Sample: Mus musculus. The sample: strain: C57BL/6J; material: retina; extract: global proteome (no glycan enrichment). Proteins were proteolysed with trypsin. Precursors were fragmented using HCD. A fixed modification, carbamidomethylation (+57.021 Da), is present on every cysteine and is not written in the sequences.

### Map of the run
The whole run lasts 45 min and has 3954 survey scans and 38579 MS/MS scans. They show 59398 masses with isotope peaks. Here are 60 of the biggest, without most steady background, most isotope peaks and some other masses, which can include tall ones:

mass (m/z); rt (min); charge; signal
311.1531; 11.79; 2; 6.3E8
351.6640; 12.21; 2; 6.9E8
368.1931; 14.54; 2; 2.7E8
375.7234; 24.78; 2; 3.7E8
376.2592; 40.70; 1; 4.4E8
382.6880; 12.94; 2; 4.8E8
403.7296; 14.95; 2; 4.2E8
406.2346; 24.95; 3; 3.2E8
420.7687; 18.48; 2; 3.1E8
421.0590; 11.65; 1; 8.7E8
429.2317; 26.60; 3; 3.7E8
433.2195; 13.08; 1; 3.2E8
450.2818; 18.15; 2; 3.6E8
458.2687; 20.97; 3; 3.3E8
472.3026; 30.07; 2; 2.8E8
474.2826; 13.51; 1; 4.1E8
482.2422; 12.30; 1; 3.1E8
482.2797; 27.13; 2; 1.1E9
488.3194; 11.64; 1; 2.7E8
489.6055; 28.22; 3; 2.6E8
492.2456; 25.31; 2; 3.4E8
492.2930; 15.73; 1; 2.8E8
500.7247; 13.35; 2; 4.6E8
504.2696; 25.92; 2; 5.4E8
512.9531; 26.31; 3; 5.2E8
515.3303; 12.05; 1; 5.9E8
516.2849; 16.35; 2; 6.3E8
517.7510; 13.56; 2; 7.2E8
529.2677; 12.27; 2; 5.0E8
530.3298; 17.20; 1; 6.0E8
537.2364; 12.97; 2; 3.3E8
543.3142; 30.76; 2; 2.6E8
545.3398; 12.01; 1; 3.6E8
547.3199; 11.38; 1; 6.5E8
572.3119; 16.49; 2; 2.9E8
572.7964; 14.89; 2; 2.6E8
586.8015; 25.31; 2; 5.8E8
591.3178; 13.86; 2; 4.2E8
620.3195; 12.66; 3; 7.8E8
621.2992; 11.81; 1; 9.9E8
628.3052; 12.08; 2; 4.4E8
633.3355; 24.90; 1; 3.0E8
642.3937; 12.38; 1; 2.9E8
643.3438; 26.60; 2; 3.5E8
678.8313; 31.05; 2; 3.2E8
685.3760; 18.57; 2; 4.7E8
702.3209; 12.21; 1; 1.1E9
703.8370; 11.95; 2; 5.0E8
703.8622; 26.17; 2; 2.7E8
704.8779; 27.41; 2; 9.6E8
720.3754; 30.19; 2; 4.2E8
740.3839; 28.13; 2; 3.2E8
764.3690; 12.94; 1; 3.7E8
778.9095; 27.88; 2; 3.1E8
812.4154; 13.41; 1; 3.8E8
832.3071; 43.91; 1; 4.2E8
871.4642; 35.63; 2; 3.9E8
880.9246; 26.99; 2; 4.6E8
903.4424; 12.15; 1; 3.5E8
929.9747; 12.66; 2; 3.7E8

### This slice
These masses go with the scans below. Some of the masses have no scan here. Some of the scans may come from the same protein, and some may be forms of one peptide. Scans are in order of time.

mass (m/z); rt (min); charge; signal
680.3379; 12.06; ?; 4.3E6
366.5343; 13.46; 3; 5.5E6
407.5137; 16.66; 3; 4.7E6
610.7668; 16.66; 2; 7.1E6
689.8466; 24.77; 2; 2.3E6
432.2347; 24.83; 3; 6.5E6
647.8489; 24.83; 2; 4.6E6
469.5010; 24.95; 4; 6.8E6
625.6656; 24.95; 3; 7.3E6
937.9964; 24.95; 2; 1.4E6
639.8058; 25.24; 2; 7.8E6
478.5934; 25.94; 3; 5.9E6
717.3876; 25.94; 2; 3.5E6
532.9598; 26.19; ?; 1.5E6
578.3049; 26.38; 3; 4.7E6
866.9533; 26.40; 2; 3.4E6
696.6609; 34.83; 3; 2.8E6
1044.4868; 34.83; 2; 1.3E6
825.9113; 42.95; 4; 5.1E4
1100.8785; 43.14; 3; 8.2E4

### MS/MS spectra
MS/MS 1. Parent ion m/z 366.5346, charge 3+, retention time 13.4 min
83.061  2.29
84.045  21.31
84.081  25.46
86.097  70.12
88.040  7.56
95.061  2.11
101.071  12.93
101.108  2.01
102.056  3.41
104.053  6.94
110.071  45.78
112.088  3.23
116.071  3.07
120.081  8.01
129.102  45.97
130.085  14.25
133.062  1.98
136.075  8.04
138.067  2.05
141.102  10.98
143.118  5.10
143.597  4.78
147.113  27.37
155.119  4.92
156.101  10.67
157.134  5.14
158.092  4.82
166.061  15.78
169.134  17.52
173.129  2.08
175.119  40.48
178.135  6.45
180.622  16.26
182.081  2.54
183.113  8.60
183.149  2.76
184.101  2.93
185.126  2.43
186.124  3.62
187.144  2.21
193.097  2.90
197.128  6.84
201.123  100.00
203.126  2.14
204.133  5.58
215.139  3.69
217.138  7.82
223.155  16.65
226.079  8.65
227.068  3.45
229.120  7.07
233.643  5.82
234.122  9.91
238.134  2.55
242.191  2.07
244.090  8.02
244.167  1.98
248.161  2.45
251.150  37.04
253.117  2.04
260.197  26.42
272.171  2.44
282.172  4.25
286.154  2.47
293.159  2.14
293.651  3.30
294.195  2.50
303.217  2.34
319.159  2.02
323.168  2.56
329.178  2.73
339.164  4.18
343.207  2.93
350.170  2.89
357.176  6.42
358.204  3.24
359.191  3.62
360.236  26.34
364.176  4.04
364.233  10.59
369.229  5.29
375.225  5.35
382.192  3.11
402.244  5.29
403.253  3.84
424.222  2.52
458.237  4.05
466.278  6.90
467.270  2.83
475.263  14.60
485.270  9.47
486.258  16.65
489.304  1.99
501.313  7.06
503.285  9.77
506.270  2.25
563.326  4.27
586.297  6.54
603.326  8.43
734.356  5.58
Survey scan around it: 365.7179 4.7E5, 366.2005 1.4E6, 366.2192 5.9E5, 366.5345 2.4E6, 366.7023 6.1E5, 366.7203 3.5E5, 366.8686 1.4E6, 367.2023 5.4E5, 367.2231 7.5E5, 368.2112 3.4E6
Peptide call: IHLMQN[+0.9840]GKR
How sure: 99%
Source protein: Synaptotagmin-1 (Syt1, P46096) (or a close relative)
Labelled peaks: 84.045 imm. Q-NH3 | 84.081 imm. K-NH3 | 86.097 imm. L/I | 101.071 imm. Q | 101.108 imm. K | 104.053 imm. M | 110.071 imm. H | 112.088 imm. R-NH3 | 143.597 y2-NH3^2 | 158.092 y1-NH3 | 175.119 y1 | 180.622 y3^2 | 223.155 a2 | 238.134 y4^2 | 251.150 b2 | 293.651 y5-NH3^2 | 303.217 y2 | 343.207 y3-NH3 | 360.236 y3 | 364.233 b3 | 382.192 int. HLM | 424.222 y7^2 | 458.237 y4-NH3 | 475.263 y4 | 586.297 y5-NH3 | 603.326 y5 | 734.356 y6

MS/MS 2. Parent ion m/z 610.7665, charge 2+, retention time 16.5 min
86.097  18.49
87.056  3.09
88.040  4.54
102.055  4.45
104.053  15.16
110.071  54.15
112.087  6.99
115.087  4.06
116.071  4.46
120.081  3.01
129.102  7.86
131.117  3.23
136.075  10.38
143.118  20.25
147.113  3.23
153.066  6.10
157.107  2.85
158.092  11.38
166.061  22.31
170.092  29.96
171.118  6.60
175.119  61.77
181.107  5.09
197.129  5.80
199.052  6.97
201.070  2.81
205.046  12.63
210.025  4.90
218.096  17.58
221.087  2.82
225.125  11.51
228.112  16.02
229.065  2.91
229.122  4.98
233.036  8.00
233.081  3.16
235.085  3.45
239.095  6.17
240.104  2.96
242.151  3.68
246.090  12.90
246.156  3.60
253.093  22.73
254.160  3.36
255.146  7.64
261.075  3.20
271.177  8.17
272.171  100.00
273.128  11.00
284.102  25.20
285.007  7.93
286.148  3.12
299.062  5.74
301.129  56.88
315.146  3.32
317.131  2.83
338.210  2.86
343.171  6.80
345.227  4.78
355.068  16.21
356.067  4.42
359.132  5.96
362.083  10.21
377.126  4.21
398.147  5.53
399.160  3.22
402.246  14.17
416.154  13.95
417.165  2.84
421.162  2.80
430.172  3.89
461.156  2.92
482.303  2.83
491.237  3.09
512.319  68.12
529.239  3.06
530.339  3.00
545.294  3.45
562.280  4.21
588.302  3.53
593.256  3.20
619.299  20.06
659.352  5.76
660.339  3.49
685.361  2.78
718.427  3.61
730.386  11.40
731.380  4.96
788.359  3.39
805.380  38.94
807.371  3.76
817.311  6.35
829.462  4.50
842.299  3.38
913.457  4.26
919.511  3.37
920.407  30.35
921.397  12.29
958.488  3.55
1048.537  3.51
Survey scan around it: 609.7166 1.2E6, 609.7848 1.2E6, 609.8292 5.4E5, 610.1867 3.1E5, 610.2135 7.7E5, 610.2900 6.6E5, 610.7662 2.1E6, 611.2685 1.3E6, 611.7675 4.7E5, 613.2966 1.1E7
Peptide call: YHDWGAMNAR
How sure: 99%
Source protein: Gamma-crystallin D (Crygd, P04342) (or a close relative)
Labelled peaks: 87.056 imm. N | 88.040 imm. D | 104.053 imm. M | 110.071 imm. H | 112.087 imm. R-NH3 | 136.075 imm. Y | 157.107 y1-H2O | 158.092 y1-NH3 | 175.119 y1 | 246.156 y2 | 273.128 y5-NH3^2 | 301.129 b2 | 315.146 int. WGA | 317.131 int. AMN | 343.171 y3-NH3 | 398.147 b3-H2O | 416.154 b3 | 430.172 int. DWGA | 491.237 y4 | 529.239 y9^2 | 562.280 y5 | 619.299 y6 | 788.359 y7-NH3 | 805.380 y7 | 920.407 y8

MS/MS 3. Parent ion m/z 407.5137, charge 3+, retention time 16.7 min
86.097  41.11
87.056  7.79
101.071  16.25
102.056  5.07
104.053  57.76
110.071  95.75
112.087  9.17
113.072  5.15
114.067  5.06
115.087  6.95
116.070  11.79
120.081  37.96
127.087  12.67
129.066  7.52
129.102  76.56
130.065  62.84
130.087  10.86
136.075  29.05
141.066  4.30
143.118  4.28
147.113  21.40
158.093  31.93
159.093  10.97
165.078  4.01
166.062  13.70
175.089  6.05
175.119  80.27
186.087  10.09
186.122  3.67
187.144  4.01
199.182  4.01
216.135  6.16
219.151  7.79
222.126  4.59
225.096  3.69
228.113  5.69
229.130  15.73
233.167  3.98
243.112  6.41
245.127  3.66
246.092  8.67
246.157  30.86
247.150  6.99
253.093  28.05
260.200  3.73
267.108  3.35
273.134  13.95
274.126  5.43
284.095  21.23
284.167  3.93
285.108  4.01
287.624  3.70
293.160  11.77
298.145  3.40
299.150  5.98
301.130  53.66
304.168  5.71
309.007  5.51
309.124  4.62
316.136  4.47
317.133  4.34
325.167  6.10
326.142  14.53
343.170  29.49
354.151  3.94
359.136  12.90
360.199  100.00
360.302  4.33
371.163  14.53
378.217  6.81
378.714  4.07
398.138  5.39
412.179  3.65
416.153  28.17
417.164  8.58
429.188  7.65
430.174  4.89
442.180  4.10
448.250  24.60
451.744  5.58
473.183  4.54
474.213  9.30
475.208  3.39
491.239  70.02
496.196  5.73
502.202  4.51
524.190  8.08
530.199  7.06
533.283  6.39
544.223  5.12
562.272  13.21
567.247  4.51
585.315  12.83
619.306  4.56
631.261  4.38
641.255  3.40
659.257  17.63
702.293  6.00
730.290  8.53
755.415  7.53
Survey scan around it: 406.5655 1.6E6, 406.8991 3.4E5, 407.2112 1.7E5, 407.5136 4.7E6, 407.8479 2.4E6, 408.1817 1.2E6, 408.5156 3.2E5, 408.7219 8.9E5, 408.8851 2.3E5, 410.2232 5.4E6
The same neutral mass as scan 2, in a different charge state and at about the same time. Shared peaks include that scan's b2, b3, y1, y2, y4, y5 and y6.
Peptide call: YHDWGAMNAR
How sure: 99%
Source protein: Gamma-crystallin D (Crygd, P04342) (or a close relative)
Labelled peaks: 87.056 imm. N | 101.071 int. GA-CO | 104.053 imm. M | 110.071 imm. H | 112.087 imm. R-NH3 | 129.066 int. GA | 136.075 imm. Y | 158.093 y1-NH3 | 159.093 imm. W | 175.119 y1 | 186.087 int. NA | 225.096 int. HD-CO | 229.130 y2-NH3 | 246.092 int. MN | 246.157 y2 | 253.093 int. HD | 273.134 a2 | 301.130 b2 | 343.170 y3-NH3 | 359.136 int. DWG | 360.199 y3 | 398.138 b3-H2O | 416.153 b3 | 430.174 int. DWGA | 474.213 y4-NH3 | 491.239 y4 | 496.196 int. HDWG | 562.272 y5 | 619.306 y6 | 631.261 a5 | 641.255 b5-H2O | 659.257 b5 | 730.290 b6

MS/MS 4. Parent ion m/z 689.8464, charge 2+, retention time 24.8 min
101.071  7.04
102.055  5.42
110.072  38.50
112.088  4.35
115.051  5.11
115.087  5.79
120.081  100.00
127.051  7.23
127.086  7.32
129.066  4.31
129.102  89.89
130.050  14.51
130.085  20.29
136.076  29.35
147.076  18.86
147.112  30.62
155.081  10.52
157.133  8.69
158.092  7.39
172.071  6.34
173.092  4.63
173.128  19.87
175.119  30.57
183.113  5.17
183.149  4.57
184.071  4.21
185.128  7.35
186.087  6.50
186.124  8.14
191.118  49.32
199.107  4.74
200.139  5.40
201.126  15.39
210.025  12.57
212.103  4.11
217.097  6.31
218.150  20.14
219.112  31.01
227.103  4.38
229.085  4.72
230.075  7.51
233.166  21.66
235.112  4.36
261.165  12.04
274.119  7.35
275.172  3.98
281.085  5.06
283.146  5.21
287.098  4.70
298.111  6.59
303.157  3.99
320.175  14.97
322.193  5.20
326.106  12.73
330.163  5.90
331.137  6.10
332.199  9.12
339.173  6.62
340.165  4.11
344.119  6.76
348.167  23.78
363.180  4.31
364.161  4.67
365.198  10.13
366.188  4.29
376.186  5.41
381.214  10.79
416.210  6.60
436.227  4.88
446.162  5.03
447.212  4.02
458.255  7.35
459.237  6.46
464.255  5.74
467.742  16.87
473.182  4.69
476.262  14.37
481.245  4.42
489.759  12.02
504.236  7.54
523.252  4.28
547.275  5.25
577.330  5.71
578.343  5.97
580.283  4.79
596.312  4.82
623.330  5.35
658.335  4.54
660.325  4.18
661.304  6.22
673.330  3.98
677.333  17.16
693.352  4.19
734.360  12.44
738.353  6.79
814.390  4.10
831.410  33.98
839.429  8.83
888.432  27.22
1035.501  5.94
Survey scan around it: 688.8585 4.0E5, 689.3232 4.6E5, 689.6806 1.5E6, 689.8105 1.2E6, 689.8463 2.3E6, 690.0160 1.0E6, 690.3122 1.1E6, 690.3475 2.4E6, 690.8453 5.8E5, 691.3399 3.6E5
Peptide call: LD[-18.0106]HKFDLM[+15.9949]YAK
How sure: 85%
Source protein: Tubulin alpha-1A chain (Tuba1a, P68369) (or a close relative)
Labelled peaks: 110.072 imm. H | 120.081 imm. F | 129.102 y1-H2O | 130.085 y1-NH3 | 136.076 imm. Y | 147.112 y1 | 183.113 a2 | 200.139 y2-H2O | 201.126 y2-NH3 | 218.150 y2 | 320.175 a3 | 348.167 b3 | 363.180 int. D[-18.0106]HK | 376.186 int. FDL | 381.214 y3 | 458.255 b4-H2O | 459.237 b4-NH3 | 476.262 b4 | 623.330 b5 | 738.353 b6 | 839.429 y7-CH4SO

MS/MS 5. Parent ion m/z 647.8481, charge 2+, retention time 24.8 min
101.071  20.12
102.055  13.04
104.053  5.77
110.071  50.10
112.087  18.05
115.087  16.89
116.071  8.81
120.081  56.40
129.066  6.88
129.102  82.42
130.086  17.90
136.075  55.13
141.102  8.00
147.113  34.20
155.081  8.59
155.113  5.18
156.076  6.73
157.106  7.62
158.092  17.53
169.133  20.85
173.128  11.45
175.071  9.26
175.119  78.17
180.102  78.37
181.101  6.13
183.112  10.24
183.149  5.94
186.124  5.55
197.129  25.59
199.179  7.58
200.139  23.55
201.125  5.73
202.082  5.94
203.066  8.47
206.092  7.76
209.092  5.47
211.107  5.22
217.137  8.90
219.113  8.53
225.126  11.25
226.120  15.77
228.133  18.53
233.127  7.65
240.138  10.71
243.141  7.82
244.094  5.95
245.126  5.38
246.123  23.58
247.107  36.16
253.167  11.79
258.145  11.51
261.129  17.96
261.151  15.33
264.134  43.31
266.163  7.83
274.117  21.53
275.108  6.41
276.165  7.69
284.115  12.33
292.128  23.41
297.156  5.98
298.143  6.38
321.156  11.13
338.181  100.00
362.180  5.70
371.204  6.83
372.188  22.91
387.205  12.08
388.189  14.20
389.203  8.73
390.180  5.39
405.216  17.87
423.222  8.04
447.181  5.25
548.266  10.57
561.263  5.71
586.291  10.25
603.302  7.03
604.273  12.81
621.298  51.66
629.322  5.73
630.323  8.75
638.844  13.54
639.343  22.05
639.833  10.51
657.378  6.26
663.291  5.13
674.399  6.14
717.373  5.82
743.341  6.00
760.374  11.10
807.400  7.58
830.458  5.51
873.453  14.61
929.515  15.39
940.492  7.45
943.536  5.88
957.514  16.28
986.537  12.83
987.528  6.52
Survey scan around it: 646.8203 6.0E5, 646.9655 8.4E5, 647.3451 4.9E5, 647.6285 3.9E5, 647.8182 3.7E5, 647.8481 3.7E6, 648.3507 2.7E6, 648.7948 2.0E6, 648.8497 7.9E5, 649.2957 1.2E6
Peptide call: QYLLRPGEYR
How sure: 99%
Source protein: Gamma-crystallin D (Crygd, P04342) (or a close relative)
Labelled peaks: 101.071 a1 | 102.055 imm. E | 112.087 imm. R-NH3 | 136.075 imm. Y | 157.106 y1-H2O | 158.092 y1-NH3 | 175.119 y1 | 264.134 a2 | 274.117 b2-H2O | 292.128 b2 | 321.156 y2-NH3 | 338.181 y2 | 387.205 b3-H2O | 388.189 b3-NH3 | 389.203 y6^2 | 405.216 b3 | 604.273 y5-NH3 | 621.298 y5 | 638.844 precursor-H2O^2 | 674.399 b5 | 760.374 y6-NH3 | 873.453 y7-NH3 | 929.515 a8 | 940.492 b8-NH3 | 957.514 b8 | 986.537 y8-NH3

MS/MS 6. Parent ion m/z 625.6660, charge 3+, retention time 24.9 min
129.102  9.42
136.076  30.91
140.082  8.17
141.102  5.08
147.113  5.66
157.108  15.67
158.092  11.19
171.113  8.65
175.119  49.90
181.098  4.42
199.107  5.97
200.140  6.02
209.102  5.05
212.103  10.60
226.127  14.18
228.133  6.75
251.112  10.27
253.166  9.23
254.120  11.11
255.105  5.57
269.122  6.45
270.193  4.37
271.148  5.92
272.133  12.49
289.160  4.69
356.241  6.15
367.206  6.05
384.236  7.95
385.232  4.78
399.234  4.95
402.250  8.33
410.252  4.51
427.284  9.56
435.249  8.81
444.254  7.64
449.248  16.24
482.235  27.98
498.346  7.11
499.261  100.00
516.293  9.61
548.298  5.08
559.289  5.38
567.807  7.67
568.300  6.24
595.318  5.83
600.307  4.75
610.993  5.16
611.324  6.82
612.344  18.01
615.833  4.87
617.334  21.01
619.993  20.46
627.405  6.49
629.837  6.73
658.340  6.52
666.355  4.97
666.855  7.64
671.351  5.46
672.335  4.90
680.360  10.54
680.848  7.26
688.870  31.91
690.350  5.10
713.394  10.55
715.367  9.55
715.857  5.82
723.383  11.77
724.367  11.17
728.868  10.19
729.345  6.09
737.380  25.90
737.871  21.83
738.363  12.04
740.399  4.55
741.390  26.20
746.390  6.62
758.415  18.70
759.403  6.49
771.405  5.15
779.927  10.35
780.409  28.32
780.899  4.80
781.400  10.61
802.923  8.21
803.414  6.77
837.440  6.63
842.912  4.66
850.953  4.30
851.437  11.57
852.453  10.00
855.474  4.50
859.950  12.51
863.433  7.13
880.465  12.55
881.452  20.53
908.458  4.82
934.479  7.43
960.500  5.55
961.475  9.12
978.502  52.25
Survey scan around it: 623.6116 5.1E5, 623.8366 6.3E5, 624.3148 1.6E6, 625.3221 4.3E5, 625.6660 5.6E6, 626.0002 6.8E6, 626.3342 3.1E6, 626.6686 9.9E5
Peptide call: RNLDIERPTYTNLNR
How sure: 99%
Source protein: Tubulin alpha-1A chain (Tuba1a, P68369) (or a close relative)
Labelled peaks: 136.076 imm. Y | 157.108 y1-H2O | 158.092 y1-NH3 | 171.113 int. PT-CO | 175.119 y1 | 181.098 int. PT-H2O | 199.107 int. PT | 200.140 int. NL-CO | 228.133 int. NL | 254.120 b2-NH3 | 271.148 b2 | 272.133 y2-NH3 | 289.160 y2 | 356.241 a3 | 367.206 b3-NH3 | 384.236 b3 | 399.234 int. IER | 402.250 y3 | 449.248 b7^2 | 482.235 b4-NH3 | 499.261 b4 | 516.293 y4 | 548.298 b9^2 | 559.289 y9-NH3^2 | 567.807 y9^2 | 595.318 b5-NH3 | 600.307 y5-NH3 | 612.344 b5 | 617.334 y5 | 619.993 precursor-NH3^3 | 629.837 b10^2 | 671.351 b11-H2O^2 | 680.360 b11^2 | 688.870 y11^2 | 690.350 int. PTYTNL | 713.394 a6 | 723.383 b6-H2O | 724.367 b6-NH3 | 728.868 b12-NH3^2 | 737.380 b12^2 | 737.871 y12-NH3^2 | 741.390 b6 | 746.390 y12^2 | 780.409 y6 | 802.923 y13^2 | 850.953 b14^2 | 851.437 y14-NH3^2 | 859.950 y14^2 | 863.433 y7-H2O | 880.465 b7-NH3 | 881.452 y7 | 960.500 y8-H2O | 961.475 y8-NH3 | 978.502 y8

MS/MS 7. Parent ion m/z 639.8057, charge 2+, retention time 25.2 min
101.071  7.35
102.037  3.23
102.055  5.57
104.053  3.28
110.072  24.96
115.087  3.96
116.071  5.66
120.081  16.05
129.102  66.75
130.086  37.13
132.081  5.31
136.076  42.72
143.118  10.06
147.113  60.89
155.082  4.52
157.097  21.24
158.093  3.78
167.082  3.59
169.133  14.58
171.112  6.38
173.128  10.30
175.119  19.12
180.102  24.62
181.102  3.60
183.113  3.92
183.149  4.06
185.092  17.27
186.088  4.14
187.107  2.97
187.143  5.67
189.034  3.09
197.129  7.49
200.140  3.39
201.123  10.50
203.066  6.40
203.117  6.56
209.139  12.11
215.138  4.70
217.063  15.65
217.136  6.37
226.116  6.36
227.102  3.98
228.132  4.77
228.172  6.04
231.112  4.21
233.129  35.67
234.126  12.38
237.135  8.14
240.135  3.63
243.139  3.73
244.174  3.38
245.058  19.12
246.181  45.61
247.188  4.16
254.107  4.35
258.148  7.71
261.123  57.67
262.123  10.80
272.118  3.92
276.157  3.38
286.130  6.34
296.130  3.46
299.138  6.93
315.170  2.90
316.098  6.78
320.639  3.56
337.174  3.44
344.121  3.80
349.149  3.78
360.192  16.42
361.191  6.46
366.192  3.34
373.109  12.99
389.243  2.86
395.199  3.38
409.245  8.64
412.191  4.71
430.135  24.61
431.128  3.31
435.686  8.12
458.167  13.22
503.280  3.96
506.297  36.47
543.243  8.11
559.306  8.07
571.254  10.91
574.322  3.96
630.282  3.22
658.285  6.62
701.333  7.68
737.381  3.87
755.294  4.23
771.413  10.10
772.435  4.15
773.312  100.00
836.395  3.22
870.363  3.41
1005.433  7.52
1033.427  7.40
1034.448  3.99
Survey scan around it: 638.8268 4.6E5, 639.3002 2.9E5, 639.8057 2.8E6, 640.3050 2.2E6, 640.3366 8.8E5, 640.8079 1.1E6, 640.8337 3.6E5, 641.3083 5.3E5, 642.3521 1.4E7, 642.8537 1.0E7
Peptide call: M[+15.9949]D[-18.0106]VGGLSDPYVK
How sure: 90%
Source protein: Synaptotagmin-1 (Syt1, P46096) (or a close relative)
Labelled peaks: 104.053 imm. M | 129.102 y1-H2O | 130.086 y1-NH3 | 136.076 imm. Y | 147.113 y1 | 217.063 a2 | 228.132 int. GGL | 228.172 y2-H2O | 245.058 b2 | 246.181 y2 | 360.192 int. PYV | 409.245 y3 | 458.167 b5 | 506.297 y4 | 571.254 b6 | 658.285 b7 | 755.294 b8-H2O | 773.312 b8 | 870.363 b9 | 1005.433 a10 | 1033.427 b10

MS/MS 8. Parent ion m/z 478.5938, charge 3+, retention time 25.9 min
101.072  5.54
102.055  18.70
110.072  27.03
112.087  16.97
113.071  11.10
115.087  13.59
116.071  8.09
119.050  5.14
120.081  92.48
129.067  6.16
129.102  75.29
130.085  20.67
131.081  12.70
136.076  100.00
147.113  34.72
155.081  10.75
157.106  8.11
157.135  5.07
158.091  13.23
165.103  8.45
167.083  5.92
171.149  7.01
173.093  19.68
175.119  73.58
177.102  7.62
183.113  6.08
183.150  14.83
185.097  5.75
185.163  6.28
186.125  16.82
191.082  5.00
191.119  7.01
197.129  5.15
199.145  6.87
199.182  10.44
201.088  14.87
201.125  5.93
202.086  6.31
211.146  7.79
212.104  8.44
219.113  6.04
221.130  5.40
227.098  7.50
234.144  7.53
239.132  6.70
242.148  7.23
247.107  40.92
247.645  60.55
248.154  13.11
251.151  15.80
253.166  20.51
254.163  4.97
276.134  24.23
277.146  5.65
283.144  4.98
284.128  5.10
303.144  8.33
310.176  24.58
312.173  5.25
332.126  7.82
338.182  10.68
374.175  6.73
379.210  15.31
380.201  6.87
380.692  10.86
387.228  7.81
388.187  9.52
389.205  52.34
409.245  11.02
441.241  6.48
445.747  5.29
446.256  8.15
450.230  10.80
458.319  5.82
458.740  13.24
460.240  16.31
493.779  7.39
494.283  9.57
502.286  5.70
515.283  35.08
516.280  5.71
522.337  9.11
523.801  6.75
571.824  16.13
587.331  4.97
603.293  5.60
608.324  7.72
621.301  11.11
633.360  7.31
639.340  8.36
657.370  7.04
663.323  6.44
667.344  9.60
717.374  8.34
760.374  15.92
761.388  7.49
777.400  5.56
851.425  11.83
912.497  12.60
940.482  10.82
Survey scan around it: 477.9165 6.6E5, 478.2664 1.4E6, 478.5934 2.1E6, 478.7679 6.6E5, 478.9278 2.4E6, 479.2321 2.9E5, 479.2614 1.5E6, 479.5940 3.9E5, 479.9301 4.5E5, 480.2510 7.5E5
Peptide call: [-17.0265]-QYLLRPGEYRR
How sure: 90%
Source protein: Gamma-crystallin D (Crygd, P04342) (or a close relative)
Labelled peaks: 101.072 imm. Q | 102.055 imm. E | 112.087 imm. R-NH3 | 136.076 imm. Y | 158.091 y1-NH3 | 175.119 y1 | 239.132 y3-NH3^2 | 247.107 a2 | 247.645 y3^2 | 380.201 y6-H2O^2 | 380.692 y6-NH3^2 | 387.228 y9^3 | 388.187 b3 | 389.205 y6^2 | 458.740 y7-NH3^2 | 494.283 y3 | 515.283 y8-NH3^2 | 523.801 y8^2 | 571.824 y9-NH3^2 | 603.293 int. PGEYR | 657.370 b5 | 663.323 y5-NH3 | 760.374 y6-NH3 | 777.400 y6 | 912.497 a8 | 940.482 b8

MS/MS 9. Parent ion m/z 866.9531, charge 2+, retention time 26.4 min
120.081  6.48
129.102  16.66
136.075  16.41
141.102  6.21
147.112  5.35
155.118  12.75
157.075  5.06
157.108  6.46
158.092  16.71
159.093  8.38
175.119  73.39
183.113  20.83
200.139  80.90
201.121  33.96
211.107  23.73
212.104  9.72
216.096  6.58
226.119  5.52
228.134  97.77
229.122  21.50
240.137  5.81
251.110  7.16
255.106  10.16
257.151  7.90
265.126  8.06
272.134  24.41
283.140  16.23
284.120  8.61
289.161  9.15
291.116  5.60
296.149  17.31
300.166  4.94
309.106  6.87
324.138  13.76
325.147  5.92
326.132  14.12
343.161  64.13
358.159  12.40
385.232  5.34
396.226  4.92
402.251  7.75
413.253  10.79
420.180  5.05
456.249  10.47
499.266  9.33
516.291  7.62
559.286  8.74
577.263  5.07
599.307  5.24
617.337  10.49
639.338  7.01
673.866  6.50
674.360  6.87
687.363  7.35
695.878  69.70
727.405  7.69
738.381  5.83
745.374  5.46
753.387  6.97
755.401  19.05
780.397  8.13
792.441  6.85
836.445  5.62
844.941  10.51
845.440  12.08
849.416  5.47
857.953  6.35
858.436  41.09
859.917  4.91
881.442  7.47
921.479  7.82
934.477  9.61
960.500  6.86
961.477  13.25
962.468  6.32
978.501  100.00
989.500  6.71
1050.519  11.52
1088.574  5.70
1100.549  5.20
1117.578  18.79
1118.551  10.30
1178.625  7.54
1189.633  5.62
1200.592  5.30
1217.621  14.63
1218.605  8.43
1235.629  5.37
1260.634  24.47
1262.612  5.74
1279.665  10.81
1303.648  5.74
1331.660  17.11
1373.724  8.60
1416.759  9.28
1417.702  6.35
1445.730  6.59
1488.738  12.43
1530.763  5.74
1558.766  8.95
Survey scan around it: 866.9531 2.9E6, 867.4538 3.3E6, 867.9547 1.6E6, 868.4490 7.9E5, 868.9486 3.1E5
Against scan 6, the neutral mass is about 142.08 Da lighter. The peaks in common include that scan's y1, y2, y3, y4, y5, y6, y7 and y8. Shifted by that mass: that scan's b6 to 599.307 (b5 here).
Peptide call: NLDIE[+14.0157]RPTYTNLNR
How sure: 90%
Source protein: Tubulin alpha-1A chain (Tuba1a, P68369) (or a close relative)
Labelled peaks: 136.075 imm. Y | 157.108 y1-H2O | 158.092 y1-NH3 | 175.119 y1 | 200.139 a2 | 211.107 b2-NH3 | 216.096 int. TN | 228.134 b2 | 257.151 int. IE[+14.0157] | 272.134 y2-NH3 | 289.161 y2 | 300.166 int. E[+14.0157]R | 325.147 b3-H2O | 326.132 b3-NH3 | 343.161 b3 | 402.251 y3 | 413.253 int. IE[+14.0157]R | 456.249 b4 | 499.266 y4-NH3 | 516.291 y4 | 559.286 y9-NH3^2 | 577.263 int. PTYTN | 599.307 b5 | 617.337 y5 | 639.338 y10^2 | 687.363 y11-NH3^2 | 695.878 y11^2 | 727.405 a6 | 738.381 b6-NH3 | 753.387 y12^2 | 755.401 b6 | 780.397 y6 | 857.953 precursor-H2O^2 | 858.436 precursor-NH3^2 | 881.442 y7 | 960.500 y8-H2O | 961.477 y8-NH3 | 978.501 y8 | 1117.578 y9-NH3 | 1200.592 b10-NH3 | 1217.621 b10 | 1260.634 y10-NH3 | 1331.660 b11 | 1373.724 y11-NH3 | 1488.738 y12-NH3 | 1558.766 b13

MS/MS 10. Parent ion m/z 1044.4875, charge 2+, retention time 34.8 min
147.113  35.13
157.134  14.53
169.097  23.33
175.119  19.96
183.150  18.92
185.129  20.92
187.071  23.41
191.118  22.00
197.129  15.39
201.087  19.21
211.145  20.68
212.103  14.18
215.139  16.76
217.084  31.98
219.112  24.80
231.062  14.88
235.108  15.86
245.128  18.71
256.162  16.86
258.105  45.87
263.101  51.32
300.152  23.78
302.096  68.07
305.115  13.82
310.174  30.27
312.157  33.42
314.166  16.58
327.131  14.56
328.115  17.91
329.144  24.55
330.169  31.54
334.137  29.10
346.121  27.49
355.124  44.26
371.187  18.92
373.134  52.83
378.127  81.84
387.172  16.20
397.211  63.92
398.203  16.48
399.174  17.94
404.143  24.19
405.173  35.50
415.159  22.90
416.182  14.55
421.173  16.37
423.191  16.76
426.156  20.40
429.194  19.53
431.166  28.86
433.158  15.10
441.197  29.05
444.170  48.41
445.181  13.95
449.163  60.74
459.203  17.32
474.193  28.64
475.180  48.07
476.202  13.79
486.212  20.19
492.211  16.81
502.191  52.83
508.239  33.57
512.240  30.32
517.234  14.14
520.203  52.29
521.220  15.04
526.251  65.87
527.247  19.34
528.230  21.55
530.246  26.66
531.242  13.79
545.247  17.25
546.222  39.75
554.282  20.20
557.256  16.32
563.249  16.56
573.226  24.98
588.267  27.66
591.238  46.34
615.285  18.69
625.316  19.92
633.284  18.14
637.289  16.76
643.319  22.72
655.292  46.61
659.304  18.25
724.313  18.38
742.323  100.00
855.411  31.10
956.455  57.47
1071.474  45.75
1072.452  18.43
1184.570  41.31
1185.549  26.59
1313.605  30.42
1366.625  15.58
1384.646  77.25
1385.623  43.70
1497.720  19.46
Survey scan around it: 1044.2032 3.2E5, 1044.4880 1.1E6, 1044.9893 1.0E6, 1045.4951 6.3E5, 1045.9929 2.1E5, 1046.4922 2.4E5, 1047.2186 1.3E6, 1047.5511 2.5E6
Peptide call: AAFDDAIAELDTLSEESYK
How sure: 99%
Source protein: 14-3-3 protein epsilon (Ywhae, P62259)
Labelled peaks: 147.113 y1 | 300.152 int. DAI | 302.096 int. DDA | 310.174 y2 | 328.115 int. SEE-H2O | 334.137 int. AFD | 346.121 int. SEE | 378.127 int. FDD | 387.172 b4-H2O | 397.211 y3 | 405.173 b4 | 429.194 int. AELD | 433.158 int. SEES | 449.163 int. AFDD | 492.211 a5 | 502.191 b5-H2O | 508.239 y4-H2O | 520.203 b5 | 526.251 y4 | 527.247 y9-H2O^2 | 573.226 b6-H2O | 591.238 b6 | 637.289 y5-H2O | 655.292 y5 | 724.313 y6-H2O | 742.323 y6 | 855.411 y7 | 956.455 y8 | 1071.474 y9 | 1184.570 y10 | 1313.605 y11 | 1366.625 y12-H2O | 1384.646 y12 | 1497.720 y13

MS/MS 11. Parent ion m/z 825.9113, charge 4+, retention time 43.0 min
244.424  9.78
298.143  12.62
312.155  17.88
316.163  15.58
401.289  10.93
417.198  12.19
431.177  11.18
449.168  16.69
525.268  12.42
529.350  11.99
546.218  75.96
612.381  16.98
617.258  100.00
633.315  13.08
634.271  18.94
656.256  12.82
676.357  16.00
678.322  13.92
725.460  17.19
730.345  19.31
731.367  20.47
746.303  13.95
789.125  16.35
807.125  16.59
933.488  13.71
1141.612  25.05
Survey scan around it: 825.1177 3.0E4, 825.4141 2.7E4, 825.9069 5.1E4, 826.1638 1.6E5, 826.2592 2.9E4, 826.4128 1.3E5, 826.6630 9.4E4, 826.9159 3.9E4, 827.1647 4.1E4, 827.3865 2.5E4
Peptide call: [+26.0157]-AAFDDAIAELDTLSEESYKDSTLIM[+15.9949]QLLR
How sure: 40%
Source protein: 14-3-3 protein epsilon (Ywhae, P62259), if the peptide is right
Labelled peaks: 316.163 b3 | 401.289 y3 | 417.198 int. DTLS | 449.168 int. AFDD | 529.350 y4 | 546.218 b5 | 612.381 y5-CH4SO | 617.258 b6 | 730.345 b7

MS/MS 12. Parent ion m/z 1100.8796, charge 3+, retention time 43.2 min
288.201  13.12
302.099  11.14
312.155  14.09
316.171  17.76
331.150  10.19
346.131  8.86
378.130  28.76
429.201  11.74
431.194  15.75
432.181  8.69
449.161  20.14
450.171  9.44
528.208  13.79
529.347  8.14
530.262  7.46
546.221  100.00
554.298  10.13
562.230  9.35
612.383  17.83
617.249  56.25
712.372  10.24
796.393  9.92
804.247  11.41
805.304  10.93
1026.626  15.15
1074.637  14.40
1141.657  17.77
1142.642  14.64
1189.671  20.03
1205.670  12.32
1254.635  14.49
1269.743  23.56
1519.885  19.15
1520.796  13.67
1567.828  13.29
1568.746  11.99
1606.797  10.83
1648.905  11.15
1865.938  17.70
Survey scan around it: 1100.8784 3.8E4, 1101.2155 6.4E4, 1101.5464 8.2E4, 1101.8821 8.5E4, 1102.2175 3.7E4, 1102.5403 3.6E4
Peptide call: [+26.0157]-AAFDDAIAELDTLSEESYKDSTLIM[+15.9949]QLLR
How sure: 40%
Source protein: 14-3-3 protein epsilon (Ywhae, P62259), if the peptide is right
Labelled peaks: 288.201 y2 | 302.099 int. DDA | 316.171 b3 | 378.130 int. FDD | 429.201 int. AELD | 431.194 b4 | 528.208 b5-H2O | 529.347 y4 | 546.221 b5 | 612.383 y5-CH4SO | 617.249 b6 | 1141.657 y10-CH4SO | 1205.670 y10 | 1648.905 y14-CH4SO

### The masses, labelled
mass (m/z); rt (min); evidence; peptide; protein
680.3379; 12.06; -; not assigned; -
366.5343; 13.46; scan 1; IHLMQN[+0.9840]GKR; Syt1 (or a close relative)
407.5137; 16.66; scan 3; YHDWGAMNAR; Crygd (or a close relative)
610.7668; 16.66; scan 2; YHDWGAMNAR; Crygd (or a close relative)
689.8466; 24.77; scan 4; LD[-18.0106]HKFDLM[+15.9949]YAK; Tuba1a (or a close relative)
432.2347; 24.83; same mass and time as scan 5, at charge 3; QYLLRPGEYR; Crygd (or a close relative)
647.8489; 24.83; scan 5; QYLLRPGEYR; Crygd (or a close relative)
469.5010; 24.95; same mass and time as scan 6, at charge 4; RNLDIERPTYTNLNR; Tuba1a (or a close relative)
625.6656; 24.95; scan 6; RNLDIERPTYTNLNR; Tuba1a (or a close relative)
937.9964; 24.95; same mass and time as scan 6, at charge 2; RNLDIERPTYTNLNR; Tuba1a (or a close relative)
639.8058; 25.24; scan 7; M[+15.9949]D[-18.0106]VGGLSDPYVK; Syt1 (or a close relative)
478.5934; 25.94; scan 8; [-17.0265]-QYLLRPGEYRR; Crygd (or a close relative)
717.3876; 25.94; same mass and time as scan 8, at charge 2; [-17.0265]-QYLLRPGEYRR; Crygd (or a close relative)
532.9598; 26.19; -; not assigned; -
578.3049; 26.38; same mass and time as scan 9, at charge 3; NLDIE[+14.0157]RPTYTNLNR; Tuba1a (or a close relative)
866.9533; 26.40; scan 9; NLDIE[+14.0157]RPTYTNLNR; Tuba1a (or a close relative)
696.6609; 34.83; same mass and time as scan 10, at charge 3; AAFDDAIAELDTLSEESYK; Ywhae
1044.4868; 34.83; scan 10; AAFDDAIAELDTLSEESYK; Ywhae
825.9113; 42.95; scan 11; [+26.0157]-AAFDDAIAELDTLSEESYKDSTLIM[+15.9949]QLLR (only a guess); Ywhae, if the peptide is right
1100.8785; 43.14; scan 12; [+26.0157]-AAFDDAIAELDTLSEESYKDSTLIM[+15.9949]QLLR (only a guess); Ywhae, if the peptide is right

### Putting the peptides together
- Scans 1 and 7: 2 peptides of Synaptotagmin-1 (Syt1, P46096). These scans cover residues 302-322 of its 421 residues. Each could also come from a close relative.
- Scans 2, 3, 5 and 8: 3 peptides of Gamma-crystallin D (Crygd, P04342). These scans cover residues 143-163 of its 174 residues. Each could also come from a close relative.
- Scans 4, 6 and 9: 3 peptides of Tubulin alpha-1A chain (Tuba1a, P68369). These scans cover residues 215-229 and 391-401 of its 451 residues. Each could also come from a close relative.